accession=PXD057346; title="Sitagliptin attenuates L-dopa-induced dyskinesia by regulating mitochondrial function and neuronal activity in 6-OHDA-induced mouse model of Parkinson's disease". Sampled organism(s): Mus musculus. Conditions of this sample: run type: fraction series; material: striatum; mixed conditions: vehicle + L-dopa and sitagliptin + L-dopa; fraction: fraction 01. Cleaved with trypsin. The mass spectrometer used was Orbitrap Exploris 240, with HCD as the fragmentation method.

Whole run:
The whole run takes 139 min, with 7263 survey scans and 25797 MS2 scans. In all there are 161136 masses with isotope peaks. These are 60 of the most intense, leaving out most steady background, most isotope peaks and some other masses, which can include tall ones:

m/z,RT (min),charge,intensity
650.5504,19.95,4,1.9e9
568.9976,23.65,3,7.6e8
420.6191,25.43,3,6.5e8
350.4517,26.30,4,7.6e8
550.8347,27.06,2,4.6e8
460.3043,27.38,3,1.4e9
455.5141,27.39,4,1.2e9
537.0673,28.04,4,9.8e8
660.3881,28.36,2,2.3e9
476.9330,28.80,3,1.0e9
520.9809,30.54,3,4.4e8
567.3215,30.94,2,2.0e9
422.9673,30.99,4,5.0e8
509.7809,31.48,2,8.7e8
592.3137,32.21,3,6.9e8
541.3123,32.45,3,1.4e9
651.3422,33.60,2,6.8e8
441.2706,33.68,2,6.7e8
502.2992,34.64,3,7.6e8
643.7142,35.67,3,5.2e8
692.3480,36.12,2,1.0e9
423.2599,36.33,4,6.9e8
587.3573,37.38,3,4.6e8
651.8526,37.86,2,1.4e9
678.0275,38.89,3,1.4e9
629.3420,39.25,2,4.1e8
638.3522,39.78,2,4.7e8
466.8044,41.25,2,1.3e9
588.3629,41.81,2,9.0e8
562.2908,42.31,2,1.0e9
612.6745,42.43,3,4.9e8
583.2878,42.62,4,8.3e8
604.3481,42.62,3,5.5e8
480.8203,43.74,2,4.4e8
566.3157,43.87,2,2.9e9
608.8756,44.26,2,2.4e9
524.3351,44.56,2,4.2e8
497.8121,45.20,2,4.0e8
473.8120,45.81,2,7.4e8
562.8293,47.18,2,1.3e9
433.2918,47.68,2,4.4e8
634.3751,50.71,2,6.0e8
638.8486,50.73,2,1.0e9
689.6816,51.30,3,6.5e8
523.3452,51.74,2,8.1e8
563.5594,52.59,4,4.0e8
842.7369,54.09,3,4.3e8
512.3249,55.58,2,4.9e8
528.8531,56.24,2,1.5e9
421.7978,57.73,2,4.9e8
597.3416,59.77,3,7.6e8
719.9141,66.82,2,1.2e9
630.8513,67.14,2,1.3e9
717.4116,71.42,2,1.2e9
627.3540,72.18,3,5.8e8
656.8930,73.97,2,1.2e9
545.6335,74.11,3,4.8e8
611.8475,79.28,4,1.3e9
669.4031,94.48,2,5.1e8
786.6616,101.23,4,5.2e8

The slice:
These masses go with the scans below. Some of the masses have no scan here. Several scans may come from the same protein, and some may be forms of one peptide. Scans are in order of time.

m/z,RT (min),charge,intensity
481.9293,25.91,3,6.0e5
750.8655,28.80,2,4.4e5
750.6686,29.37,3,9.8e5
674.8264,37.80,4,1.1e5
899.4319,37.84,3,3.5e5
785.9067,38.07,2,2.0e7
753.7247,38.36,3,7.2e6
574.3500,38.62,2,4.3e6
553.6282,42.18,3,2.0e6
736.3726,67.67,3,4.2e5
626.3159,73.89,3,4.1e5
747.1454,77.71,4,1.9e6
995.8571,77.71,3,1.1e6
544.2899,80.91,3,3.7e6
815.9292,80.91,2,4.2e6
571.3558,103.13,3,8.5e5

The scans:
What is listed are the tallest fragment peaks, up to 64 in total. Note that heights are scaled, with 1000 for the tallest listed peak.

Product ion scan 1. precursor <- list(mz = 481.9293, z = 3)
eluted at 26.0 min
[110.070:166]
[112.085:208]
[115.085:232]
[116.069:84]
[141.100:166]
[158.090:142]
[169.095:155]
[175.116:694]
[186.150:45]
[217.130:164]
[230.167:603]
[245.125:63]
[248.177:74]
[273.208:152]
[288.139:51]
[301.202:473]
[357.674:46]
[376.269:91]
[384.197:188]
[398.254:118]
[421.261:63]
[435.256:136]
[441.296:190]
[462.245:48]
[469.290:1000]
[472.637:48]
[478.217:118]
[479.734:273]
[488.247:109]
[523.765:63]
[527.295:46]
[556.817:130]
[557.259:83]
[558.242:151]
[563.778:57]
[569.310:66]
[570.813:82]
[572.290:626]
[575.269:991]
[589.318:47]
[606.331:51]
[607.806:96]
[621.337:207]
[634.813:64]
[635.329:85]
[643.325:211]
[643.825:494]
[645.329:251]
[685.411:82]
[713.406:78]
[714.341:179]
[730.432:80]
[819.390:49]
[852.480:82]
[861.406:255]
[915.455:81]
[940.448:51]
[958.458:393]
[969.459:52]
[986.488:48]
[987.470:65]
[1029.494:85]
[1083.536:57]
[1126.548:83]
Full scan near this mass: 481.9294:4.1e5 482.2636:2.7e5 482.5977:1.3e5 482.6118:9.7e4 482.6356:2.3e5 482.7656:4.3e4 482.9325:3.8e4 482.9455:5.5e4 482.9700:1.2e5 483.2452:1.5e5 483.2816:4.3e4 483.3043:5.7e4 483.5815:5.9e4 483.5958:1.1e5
Peptide: (tmt)-APAPFRPSSER - 0.99
From: 182 kDa tankyrase-1-binding protein (Tnks1bp1, P58871)
Ions assigned:
- 112.085: Imm-R-NH3
- 141.100: int PA-CO
- 158.090: y1-NH3
- 169.095: int PA
- 175.116: y1
- 217.130: int PF-CO
- 230.167: intact tag
- 245.125: int PF
- 273.208: a1
- 288.139: y5^2+
- 301.202: b1
- 357.674: y6-NH3^2+
- 398.254: b2
- 435.256: b6^2+
- 441.296: a3
- 469.290: b3
- 478.217: y4
- 479.734: y8-NH3^2+
- 488.247: y8^2+
- 523.765: y9^2+
- 527.295: b8^2+
- 557.259: y5-H2O
- 558.242: y5-NH3
- 563.778: y10-NH3^2+
- 569.310: int PAPFR
- 570.813: b9^2+
- 572.290: y10^2+
- 575.269: y5
- 635.329: b10^2+
- 685.411: a5
- 713.406: b5
- 714.341: y6-NH3
- 852.480: b6-NH3
- 861.406: y7-NH3
- 958.458: y8-NH3
- 1029.494: y9-NH3
- 1126.548: y10-NH3

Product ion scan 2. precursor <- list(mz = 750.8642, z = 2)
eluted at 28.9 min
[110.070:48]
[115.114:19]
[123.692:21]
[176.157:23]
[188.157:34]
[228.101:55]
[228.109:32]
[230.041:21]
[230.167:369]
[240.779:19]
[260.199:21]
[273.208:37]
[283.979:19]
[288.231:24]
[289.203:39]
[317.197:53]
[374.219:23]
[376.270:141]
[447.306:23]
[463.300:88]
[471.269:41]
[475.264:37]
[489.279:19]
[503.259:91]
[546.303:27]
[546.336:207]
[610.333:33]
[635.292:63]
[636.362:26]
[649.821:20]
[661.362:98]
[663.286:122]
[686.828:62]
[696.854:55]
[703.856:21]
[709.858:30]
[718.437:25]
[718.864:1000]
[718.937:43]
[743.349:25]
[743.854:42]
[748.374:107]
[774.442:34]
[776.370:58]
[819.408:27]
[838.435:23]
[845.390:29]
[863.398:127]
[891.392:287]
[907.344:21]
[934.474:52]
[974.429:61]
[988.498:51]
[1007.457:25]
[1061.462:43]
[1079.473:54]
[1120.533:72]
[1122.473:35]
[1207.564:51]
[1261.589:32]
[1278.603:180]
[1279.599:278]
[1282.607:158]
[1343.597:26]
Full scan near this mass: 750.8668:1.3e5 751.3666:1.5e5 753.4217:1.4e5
Peptide: (tmt)-SGEC(cam)IDM(ox)SK(tmt) - 0.99
From: Very low-density lipoprotein receptor (Vldlr, P98156)
Ions assigned:
- 230.167: intact tag
- 289.203: a1
- 317.197: b1
- 374.219: b2
- 376.270: y1
- 463.300: y2
- 475.264: a3
- 503.259: b3
- 546.336: y3-CH4SO
- 610.333: y3
- 635.292: a4
- 661.362: y4-CH4SO
- 663.286: b4
- 718.864: parent-CH4SO^2+
- 748.374: a5
- 774.442: y5-CH4SO
- 776.370: b5
- 838.435: y5
- 863.398: a6
- 891.392: b6
- 934.474: y6-CH4SO
- 974.429: b7-CH4SO
- 1061.462: b8-CH4SO
- 1120.533: y8-CH4SO

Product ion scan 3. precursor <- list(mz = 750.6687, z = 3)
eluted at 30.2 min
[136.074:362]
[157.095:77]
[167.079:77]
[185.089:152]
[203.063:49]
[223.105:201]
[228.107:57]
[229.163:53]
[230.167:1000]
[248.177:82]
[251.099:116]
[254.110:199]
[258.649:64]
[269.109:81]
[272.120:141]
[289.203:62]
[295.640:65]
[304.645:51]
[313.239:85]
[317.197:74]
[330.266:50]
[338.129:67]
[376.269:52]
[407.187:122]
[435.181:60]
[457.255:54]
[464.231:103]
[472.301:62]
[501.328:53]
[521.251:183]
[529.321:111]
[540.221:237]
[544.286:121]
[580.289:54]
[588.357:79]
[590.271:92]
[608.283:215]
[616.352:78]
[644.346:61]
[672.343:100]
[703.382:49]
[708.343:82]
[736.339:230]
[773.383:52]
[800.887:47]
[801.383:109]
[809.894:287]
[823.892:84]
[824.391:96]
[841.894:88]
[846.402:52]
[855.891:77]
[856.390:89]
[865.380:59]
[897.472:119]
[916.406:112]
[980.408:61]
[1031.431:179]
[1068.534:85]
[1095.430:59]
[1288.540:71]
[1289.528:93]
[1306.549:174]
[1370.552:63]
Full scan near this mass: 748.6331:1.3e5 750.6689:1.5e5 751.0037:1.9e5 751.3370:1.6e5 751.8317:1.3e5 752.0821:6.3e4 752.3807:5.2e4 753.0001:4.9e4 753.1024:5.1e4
Peptide: (tmt)-SM(ox)GSQEDDSGNK(tmt)PSSYS - 0.99
From: COP9 signalosome complex subunit 3 (Cops3, O88543)
Ions assigned:
- 136.074: Imm-Y
- 230.167: intact tag
- 251.099: y2-H2O
- 254.110: int PSS-H2O
- 269.109: y2
- 272.120: int PSS
- 289.203: a1
- 317.197: b1
- 338.129: y3-H2O
- 435.181: int PSSY
- 457.255: b3-CH4SO
- 464.231: b2
- 521.251: b3
- 529.321: int GNK(tmt)
- 540.221: y5
- 544.286: b4-CH4SO
- 580.289: a4
- 590.271: b4-H2O
- 608.283: b4
- 616.352: int SGNK(tmt)
- 672.343: b5-CH4SO
- 708.343: a5
- 736.339: b5
- 801.383: b6-CH4SO
- 855.891: b12^2+
- 856.390: b12^2+ 13C
- 865.380: b6
- 897.472: y6
- 916.406: b7-CH4SO
- 980.408: b7
- 1031.431: b8-CH4SO
- 1068.534: y8
- 1095.430: b8
- 1289.528: b11-CH4SO

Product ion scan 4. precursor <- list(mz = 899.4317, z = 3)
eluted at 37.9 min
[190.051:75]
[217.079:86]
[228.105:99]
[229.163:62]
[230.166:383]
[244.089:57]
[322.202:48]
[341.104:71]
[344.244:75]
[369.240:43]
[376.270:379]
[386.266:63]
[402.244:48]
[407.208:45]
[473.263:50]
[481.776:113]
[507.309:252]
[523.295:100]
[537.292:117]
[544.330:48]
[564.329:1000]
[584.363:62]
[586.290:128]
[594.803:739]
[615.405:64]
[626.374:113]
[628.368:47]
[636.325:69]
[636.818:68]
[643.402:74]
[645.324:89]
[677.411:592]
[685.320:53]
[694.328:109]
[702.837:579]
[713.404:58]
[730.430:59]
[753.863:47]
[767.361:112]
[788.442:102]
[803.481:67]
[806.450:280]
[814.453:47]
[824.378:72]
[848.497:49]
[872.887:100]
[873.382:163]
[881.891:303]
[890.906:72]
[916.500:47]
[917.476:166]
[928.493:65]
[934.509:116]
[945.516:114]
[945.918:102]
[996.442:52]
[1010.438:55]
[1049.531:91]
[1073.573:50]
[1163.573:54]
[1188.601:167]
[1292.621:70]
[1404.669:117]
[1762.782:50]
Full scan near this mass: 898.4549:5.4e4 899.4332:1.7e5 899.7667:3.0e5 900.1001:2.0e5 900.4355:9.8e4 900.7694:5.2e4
Peptide: (tmt)-RASVSTNQDTDENDQELGMK(tmt) - 0.99
From: 182 kDa tankyrase-1-binding protein (Tnks1bp1, P58871)
Ions assigned:
- 217.079: int DT
- 230.166: intact tag
- 244.089: int QD
- 322.202: b4^2+
- 376.270: y1
- 386.266: b1
- 473.263: b7^2+
- 507.309: y2
- 537.292: b8^2+
- 544.330: b3
- 564.329: y3
- 586.290: b9-NH3^2+
- 594.803: b9^2+
- 615.405: a4
- 626.374: b4-NH3
- 636.325: b10-H2O^2+
- 636.818: b10-NH3^2+
- 643.402: b4
- 645.324: b10^2+
- 677.411: y4
- 694.328: b11-NH3^2+
- 702.837: b11^2+
- 713.404: b5-NH3
- 730.430: b5
- 767.361: b12^2+
- 788.442: y5-H2O
- 806.450: y5
- 814.453: b6-NH3
- 824.378: b13^2+
- 872.887: b14-H2O^2+
- 873.382: b14-NH3^2+
- 881.891: b14^2+
- 916.500: y6-H2O
- 917.476: y6-NH3
- 928.493: b7-NH3
- 934.509: y6
- 945.516: b7
- 945.918: b15^2+
- 1010.438: b16^2+
- 1049.531: y7
- 1073.573: b8
- 1163.573: y8
- 1188.601: b9
- 1292.621: y9
- 1404.669: b11
- 1762.782: b14

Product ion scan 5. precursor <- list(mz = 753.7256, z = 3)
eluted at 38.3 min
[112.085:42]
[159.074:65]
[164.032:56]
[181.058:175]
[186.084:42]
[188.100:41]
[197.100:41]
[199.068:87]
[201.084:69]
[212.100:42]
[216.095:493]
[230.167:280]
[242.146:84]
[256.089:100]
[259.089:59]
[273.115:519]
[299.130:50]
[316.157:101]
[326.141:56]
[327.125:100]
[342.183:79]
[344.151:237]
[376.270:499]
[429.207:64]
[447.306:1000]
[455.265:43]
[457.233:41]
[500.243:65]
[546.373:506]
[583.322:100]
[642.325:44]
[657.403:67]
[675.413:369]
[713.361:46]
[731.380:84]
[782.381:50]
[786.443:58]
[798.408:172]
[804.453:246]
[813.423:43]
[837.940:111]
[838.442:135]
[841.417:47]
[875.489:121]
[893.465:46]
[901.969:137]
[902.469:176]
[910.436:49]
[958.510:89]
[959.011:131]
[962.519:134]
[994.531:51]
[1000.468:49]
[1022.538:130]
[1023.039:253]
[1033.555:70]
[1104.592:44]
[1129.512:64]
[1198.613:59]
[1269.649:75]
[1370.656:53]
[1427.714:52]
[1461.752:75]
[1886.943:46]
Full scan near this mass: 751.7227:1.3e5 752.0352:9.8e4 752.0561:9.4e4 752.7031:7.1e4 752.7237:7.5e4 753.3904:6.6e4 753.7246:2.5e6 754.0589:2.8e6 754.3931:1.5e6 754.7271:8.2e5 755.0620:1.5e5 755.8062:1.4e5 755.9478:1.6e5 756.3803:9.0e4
Peptide: SQGAIQGRPPYAASAEEVAK(tmt) - 0.99
From: Constitutive coactivator of PPAR-gamma-like protein 1 (FAM120A, Q6A0A9)
Ions assigned:
- 112.085: Imm-R-NH3
- 159.074: int AS
- 186.084: int QG
- 188.100: a2
- 199.068: b2-NH3
- 201.084: int AE
- 216.095: b2
- 230.167: intact tag
- 242.146: int IQ
- 256.089: b3-NH3
- 259.089: int EE
- 273.115: b3
- 316.157: a4
- 326.141: b4-H2O
- 327.125: b4-NH3
- 342.183: int QGR
- 344.151: b4
- 376.270: y1
- 429.207: int PPYA
- 447.306: y2
- 455.265: int IQGR
- 457.233: b5
- 500.243: int PPYAA
- 546.373: y3
- 657.403: y4-H2O
- 675.413: y4
- 731.380: y12^2+
- 786.443: y5-H2O
- 798.408: b8
- 804.453: y5
- 837.940: y14^2+
- 838.442: y14^2+ 13C
- 875.489: y6
- 901.969: y15^2+
- 902.469: y15^2+ 13C
- 958.510: y16^2+
- 959.011: y16^2+ 13C
- 962.519: y7
- 1022.538: y18^2+
- 1023.039: y18^2+ 13C
- 1033.555: y8
- 1104.592: y9
- 1461.752: y12

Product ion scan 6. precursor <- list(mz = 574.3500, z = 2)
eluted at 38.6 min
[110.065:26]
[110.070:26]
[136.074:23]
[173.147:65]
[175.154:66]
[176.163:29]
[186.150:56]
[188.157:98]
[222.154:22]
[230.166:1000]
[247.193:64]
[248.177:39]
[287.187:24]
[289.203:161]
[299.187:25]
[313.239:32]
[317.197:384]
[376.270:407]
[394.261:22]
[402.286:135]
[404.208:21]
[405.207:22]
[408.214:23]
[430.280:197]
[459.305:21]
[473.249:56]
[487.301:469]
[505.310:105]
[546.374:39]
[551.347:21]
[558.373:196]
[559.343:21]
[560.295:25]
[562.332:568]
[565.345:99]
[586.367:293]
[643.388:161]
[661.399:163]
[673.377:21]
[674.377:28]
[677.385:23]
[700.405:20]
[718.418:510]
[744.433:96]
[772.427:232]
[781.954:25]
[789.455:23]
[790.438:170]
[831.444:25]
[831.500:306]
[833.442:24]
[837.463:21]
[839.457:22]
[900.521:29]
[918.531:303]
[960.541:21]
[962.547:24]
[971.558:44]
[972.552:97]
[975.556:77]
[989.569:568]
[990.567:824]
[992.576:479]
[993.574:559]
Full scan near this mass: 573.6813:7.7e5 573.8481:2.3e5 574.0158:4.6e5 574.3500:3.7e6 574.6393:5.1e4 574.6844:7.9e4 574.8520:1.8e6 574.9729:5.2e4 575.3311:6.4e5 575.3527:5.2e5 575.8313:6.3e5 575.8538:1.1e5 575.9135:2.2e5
Peptide: (tmt)-SLGVGEK(tmt) - 0.99
From: 182 kDa tankyrase-1-binding protein (Tnks1bp1, P58871)
Ions assigned:
- 230.166: intact tag
- 289.203: a1
- 317.197: b1
- 376.270: y1
- 402.286: a2
- 430.280: b2
- 459.305: a3
- 487.301: b3
- 505.310: y2
- 558.373: a4
- 562.332: y3
- 565.345: parent-H2O^2+
- 586.367: b4
- 643.388: b5
- 661.399: y4
- 700.405: y5-H2O
- 718.418: y5
- 744.433: a6
- 772.427: b6
- 831.500: y6

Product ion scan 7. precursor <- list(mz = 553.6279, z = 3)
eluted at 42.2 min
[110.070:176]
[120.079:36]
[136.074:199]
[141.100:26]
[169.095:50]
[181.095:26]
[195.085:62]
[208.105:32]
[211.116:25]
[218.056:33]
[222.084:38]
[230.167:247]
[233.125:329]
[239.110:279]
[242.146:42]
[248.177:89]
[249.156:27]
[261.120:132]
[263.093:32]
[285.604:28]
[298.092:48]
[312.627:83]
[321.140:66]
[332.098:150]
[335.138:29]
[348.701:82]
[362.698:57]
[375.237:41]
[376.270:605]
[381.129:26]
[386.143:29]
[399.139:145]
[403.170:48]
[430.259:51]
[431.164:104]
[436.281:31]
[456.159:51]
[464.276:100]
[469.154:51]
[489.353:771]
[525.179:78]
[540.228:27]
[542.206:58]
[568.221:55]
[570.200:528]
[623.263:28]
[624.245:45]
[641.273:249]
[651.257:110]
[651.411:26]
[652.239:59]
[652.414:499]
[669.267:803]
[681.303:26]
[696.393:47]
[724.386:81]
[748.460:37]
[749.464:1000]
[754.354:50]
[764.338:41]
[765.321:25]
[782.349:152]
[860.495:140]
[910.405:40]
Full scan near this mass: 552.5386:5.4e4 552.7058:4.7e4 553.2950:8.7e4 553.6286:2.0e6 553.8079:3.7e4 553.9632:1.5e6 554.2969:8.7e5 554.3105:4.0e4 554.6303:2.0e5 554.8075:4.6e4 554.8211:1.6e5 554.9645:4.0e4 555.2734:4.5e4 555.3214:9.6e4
Peptide: THC(cam)GNVLQPYLK(tmt) - 0.99
From: Phytanoyl-CoA hydroxylase-interacting protein (Phyhip, Q8K0S0)
Ions assigned:
- 110.070: Imm-H
- 136.074: Imm-Y
- 211.116: a2
- 218.056: int C(cam)G
- 230.167: intact tag
- 233.125: int PY-CO
- 239.110: b2
- 242.146: int LQ
- 261.120: int PY
- 285.604: b5^2+
- 298.092: int HC(cam)
- 332.098: int C(cam)GN
- 335.138: b6^2+
- 375.237: y4^2+
- 376.270: y1
- 381.129: b3-H2O
- 399.139: b3
- 431.164: int C(cam)GNV
- 456.159: b4
- 469.154: int HC(cam)GN
- 489.353: y2
- 542.206: a5
- 570.200: b5
- 641.273: a6
- 651.257: b6-H2O
- 652.239: b6-NH3
- 652.414: y3
- 669.267: b6
- 749.464: y4
- 754.354: a7
- 764.338: b7-H2O
- 765.321: b7-NH3
- 782.349: b7
- 860.495: y5-NH3
- 910.405: b8

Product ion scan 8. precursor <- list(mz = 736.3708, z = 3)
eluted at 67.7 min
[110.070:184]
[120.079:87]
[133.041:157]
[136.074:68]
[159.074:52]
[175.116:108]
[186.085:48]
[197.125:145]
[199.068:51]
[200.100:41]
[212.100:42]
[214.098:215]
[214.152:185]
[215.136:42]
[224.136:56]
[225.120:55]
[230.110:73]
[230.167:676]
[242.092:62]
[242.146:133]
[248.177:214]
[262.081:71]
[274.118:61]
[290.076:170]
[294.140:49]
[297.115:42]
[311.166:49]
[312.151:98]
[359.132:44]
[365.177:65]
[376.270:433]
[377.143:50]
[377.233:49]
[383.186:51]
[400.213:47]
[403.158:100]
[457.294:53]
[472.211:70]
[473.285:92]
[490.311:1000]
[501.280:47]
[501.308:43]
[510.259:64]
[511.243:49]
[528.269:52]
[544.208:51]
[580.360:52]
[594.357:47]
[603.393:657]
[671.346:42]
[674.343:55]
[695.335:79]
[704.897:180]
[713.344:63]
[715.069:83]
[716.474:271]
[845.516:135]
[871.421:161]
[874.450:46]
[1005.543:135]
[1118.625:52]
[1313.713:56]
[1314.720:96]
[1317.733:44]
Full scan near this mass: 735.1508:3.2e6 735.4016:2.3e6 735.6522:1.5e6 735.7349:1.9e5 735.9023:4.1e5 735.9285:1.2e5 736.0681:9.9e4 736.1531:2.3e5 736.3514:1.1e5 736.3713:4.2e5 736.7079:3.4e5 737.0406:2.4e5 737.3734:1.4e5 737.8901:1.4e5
Peptide: QLSAQGQM(ox)TQLC(cam)ELINK(tmt) - 0.99
From: COP9 signalosome complex subunit 3 (Cops3, O88543)
Ions assigned:
- 133.041: Imm-C(cam)
- 159.074: int SA
- 186.085: int QG
- 200.100: int AQ
- 212.100: int TQ-H2O
- 214.152: a2
- 224.136: b2-H2O
- 225.120: b2-NH3
- 230.110: int TQ
- 230.167: intact tag
- 242.146: b2
- 262.081: int C(cam)E-CO
- 274.118: int LC(cam)
- 290.076: int C(cam)E
- 311.166: b3-H2O
- 312.151: b3-NH3
- 359.132: int QM(ox)T-H2O
- 376.270: y1
- 377.143: int QM(ox)T
- 383.186: b4-NH3
- 400.213: b4
- 403.158: int LC(cam)E
- 473.285: y2-NH3
- 490.311: y2
- 510.259: b5-H2O
- 511.243: b5-NH3
- 528.269: b5
- 603.393: y3
- 695.335: b7-H2O
- 713.344: b7
- 716.474: y4
- 845.516: y5
- 1005.543: y6
- 1118.625: y7

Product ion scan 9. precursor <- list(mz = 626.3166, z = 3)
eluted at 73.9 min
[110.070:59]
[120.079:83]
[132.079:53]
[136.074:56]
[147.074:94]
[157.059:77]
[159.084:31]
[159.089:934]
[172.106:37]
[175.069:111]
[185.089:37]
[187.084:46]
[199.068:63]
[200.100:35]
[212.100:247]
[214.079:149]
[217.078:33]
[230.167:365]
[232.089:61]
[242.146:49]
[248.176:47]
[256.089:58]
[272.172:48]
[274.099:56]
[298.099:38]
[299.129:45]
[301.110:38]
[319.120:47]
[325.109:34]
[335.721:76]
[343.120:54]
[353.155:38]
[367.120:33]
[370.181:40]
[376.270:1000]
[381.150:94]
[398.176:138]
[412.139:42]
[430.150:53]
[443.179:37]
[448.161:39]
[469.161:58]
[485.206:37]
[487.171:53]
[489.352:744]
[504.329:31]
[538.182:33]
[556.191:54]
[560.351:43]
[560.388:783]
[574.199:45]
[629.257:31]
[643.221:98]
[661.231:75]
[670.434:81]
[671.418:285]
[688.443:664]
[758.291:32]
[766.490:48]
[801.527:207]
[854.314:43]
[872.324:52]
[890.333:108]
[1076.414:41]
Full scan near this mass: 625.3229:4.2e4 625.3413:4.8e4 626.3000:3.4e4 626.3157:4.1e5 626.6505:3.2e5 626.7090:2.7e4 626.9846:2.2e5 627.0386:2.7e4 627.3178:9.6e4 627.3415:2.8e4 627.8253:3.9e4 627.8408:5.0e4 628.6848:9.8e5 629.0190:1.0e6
Peptide: SSGSEGSSPNWLQALK(tmt) - 0.99
From: 182 kDa tankyrase-1-binding protein (Tnks1bp1, P58871)
Ions assigned:
- 147.074: a2
- 157.059: b2-H2O
- 159.089: Imm-W
- 172.106: int QA-CO
- 175.069: b2
- 185.089: int SP
- 199.068: int SE-H2O
- 200.100: int QA
- 212.100: int PN
- 214.079: b3-H2O
- 217.078: int SE
- 230.167: intact tag
- 232.089: b3
- 242.146: int LQ
- 256.089: int GSE-H2O
- 274.099: int GSE
- 299.129: int SPN
- 301.110: b4-H2O
- 319.120: b4
- 376.270: y1
- 398.176: int PNW
- 430.150: b5-H2O
- 448.161: b5
- 485.206: int SPNW
- 487.171: b6-H2O
- 489.352: y2
- 560.388: y3
- 574.199: b7-H2O
- 661.231: b8-H2O
- 670.434: y4-H2O
- 671.418: y4-NH3
- 688.443: y4
- 801.527: y5
- 872.324: b10-H2O
- 890.333: b10
- 1076.414: b11

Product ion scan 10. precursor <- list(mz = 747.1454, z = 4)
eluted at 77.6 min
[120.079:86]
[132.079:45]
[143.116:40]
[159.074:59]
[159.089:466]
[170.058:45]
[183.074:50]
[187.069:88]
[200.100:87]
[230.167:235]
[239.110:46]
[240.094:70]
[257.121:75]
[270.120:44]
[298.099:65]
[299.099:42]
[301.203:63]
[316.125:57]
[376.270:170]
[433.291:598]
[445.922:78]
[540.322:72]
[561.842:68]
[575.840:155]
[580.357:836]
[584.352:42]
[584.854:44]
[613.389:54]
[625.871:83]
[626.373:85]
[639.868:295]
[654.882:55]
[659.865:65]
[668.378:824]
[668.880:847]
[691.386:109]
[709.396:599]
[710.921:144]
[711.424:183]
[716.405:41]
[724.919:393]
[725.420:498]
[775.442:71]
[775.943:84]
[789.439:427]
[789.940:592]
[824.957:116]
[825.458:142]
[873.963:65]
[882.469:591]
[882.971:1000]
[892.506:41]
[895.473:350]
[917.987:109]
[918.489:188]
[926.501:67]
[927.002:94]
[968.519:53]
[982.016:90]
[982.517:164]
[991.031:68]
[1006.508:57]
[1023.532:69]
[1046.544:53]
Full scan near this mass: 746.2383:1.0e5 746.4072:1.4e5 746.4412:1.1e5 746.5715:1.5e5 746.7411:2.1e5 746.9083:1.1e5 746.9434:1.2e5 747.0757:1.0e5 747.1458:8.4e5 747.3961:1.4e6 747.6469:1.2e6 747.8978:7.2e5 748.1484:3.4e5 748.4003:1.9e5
Peptide: (tmt)-AVGRPAQLGAQGLEADAQQWEFGK(tmt) - 0.99
From: 182 kDa tankyrase-1-binding protein (Tnks1bp1, P58871)
Ions assigned:
- 120.079: Imm-F
- 159.074: int AD-CO
- 159.089: Imm-W
- 187.069: int AD
- 200.100: int AQ
- 230.167: intact tag
- 257.121: int QQ
- 301.203: b1
- 316.125: int WE
- 376.270: y1
- 433.291: y2
- 540.322: b9^2+
- 575.840: b10^2+
- 580.357: y3
- 613.389: b4
- 639.868: b11^2+
- 659.865: b12-NH3^2+
- 668.378: b12^2+
- 668.880: b12^2+ 13C
- 691.386: y4-H2O
- 709.396: y4
- 716.405: b13-NH3^2+
- 724.919: b13^2+
- 725.420: b13^2+ 13C
- 789.439: b14^2+
- 789.940: b14^2+ 13C
- 824.957: b15^2+
- 825.458: b15^2+ 13C
- 873.963: b16-NH3^2+
- 882.469: b16^2+
- 882.971: b16^2+ 13C
- 892.506: b7-NH3
- 895.473: y5
- 917.987: b17^2+
- 918.489: b17^2+ 13C
- 982.016: b18^2+
- 982.517: b18^2+ 13C
- 1006.508: y6-NH3
- 1023.532: y6

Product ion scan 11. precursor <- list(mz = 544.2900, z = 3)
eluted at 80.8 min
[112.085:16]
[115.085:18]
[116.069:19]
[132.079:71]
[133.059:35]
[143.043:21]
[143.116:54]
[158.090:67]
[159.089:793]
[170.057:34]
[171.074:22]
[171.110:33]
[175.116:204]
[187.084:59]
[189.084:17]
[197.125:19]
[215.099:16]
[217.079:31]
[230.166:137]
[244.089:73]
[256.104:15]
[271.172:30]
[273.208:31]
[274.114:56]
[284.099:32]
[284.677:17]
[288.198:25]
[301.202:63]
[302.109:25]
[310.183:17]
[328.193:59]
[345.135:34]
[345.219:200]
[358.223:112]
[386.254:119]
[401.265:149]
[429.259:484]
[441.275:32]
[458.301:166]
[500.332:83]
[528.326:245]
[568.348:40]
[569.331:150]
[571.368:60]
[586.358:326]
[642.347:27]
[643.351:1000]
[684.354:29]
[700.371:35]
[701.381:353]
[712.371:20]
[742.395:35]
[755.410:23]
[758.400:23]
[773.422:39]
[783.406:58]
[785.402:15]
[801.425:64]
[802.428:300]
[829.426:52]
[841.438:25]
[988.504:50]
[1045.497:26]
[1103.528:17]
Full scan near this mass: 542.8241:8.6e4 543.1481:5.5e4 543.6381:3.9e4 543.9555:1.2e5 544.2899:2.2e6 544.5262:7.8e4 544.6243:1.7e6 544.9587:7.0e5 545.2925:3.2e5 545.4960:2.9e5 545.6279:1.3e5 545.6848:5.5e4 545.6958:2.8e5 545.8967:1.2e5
Peptide: (tmt)-AGAVDWTDQLGLR - 0.99
From: 182 kDa tankyrase-1-binding protein (Tnks1bp1, P58871)
Ions assigned:
- 112.085: Imm-R-NH3
- 143.116: int AV-CO
- 158.090: y1-NH3
- 159.089: Imm-W
- 171.110: int AV
- 175.116: y1
- 189.084: int TD-CO
- 215.099: int VD
- 217.079: int TD
- 230.166: intact tag
- 244.089: int DQ
- 271.172: y2-NH3
- 273.208: a1
- 274.114: int DW-CO
- 288.198: y2
- 301.202: b1
- 302.109: int DW
- 328.193: y3-NH3
- 345.135: int TDQ
- 345.219: y3
- 358.223: b2
- 401.265: a3
- 429.259: b3
- 441.275: y4-NH3
- 458.301: y4
- 500.332: a4
- 528.326: b4
- 569.331: y5-NH3
- 586.358: y5
- 643.351: b5
- 684.354: y6-NH3
- 701.381: y6
- 785.402: y7-NH3
- 802.428: y7
- 829.426: b6
- 988.504: y8
- 1045.497: b8
- 1103.528: y9

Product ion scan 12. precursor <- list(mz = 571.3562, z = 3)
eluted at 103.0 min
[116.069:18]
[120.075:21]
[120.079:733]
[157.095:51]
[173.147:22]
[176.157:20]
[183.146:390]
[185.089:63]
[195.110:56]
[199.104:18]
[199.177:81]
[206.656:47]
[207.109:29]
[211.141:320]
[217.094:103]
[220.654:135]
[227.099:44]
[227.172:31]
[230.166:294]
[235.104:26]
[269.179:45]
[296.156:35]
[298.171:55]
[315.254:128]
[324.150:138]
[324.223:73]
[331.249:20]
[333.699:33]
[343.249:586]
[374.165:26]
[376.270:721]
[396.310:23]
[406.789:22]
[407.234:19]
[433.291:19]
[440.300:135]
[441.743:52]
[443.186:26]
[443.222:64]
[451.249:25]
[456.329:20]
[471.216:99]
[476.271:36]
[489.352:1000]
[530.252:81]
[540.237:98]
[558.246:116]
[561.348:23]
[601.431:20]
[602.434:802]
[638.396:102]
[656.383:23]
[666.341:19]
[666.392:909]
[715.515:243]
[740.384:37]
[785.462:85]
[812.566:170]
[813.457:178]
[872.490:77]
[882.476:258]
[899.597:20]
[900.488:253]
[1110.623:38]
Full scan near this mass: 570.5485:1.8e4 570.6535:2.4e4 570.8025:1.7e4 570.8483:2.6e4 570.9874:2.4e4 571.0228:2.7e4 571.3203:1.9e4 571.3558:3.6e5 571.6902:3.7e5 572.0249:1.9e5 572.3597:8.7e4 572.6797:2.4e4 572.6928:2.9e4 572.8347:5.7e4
Peptide: (tmt)-LPPEFSPLIIK(tmt) - 0.99
From: Constitutive coactivator of PPAR-gamma-like protein 1 (FAM120A, Q6A0A9)
Ions assigned:
- 120.079: Imm-F
- 157.095: int SP-CO
- 183.146: int PL-CO
- 185.089: int SP
- 195.110: int PP
- 199.104: int PE-CO
- 199.177: int LI-CO
- 207.109: int FS-CO
- 211.141: int PL
- 217.094: int FS-H2O
- 227.099: int PE
- 227.172: int LI
- 230.166: intact tag
- 235.104: int FS
- 298.171: int SPL
- 315.254: a1
- 324.150: int PPE
- 324.223: int PLI
- 343.249: b1
- 374.165: int PEF
- 376.270: y1
- 406.789: y5^2+
- 440.300: b2
- 471.216: int PPEF
- 489.352: y2
- 558.246: int PPEFS
- 602.434: y3
- 638.396: a4
- 666.392: b4
- 715.515: y4
- 785.462: a5
- 812.566: y5
- 813.457: b5
- 872.490: a6
- 882.476: b6-H2O
- 899.597: y6
- 900.488: b6
- 1110.623: b8

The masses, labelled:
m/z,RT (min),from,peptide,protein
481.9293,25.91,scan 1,(tmt)-APAPFRPSSER,Tnks1bp1
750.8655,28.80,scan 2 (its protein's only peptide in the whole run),(tmt)-SGEC(cam)IDM(ox)SK(tmt),Vldlr (rests on one peptide)
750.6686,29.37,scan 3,(tmt)-SM(ox)GSQEDDSGNK(tmt)PSSYS,Cops3
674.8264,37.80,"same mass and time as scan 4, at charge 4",(tmt)-RASVSTNQDTDENDQELGMK(tmt),Tnks1bp1
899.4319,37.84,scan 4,(tmt)-RASVSTNQDTDENDQELGMK(tmt),Tnks1bp1
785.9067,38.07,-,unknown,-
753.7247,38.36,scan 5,SQGAIQGRPPYAASAEEVAK(tmt),FAM120A
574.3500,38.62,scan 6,(tmt)-SLGVGEK(tmt),Tnks1bp1
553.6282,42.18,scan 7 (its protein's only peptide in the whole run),THC(cam)GNVLQPYLK(tmt),Phyhip (rests on one peptide)
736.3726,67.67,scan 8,QLSAQGQM(ox)TQLC(cam)ELINK(tmt),Cops3
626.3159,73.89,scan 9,SSGSEGSSPNWLQALK(tmt),Tnks1bp1
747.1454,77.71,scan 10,(tmt)-AVGRPAQLGAQGLEADAQQWEFGK(tmt),Tnks1bp1
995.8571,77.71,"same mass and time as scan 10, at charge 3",(tmt)-AVGRPAQLGAQGLEADAQQWEFGK(tmt),Tnks1bp1
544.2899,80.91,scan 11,(tmt)-AGAVDWTDQLGLR,Tnks1bp1
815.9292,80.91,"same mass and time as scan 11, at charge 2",(tmt)-AGAVDWTDQLGLR,Tnks1bp1
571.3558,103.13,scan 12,(tmt)-LPPEFSPLIIK(tmt),FAM120A

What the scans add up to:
- Scans 1, 4, 6, 9, 10 and 11: 6 peptides of 182 kDa tankyrase-1-binding protein (Tnks1bp1, P58871). These scans cover residues 145-155, 819-842, 885-904, 1149-1161, 1212-1218 and 1699-1714 of its 1720 residues.
- Scans 3 and 8: 2 peptides of COP9 signalosome complex subunit 3 (Cops3, O88543). These scans cover residues 14-30 and 407-423 of its 423 residues.
- Scans 5 and 12: 2 peptides of Constitutive coactivator of PPAR-gamma-like protein 1 (FAM120A, Q6A0A9). These scans cover residues 631-641 and 1008-1027 of its 1112 residues.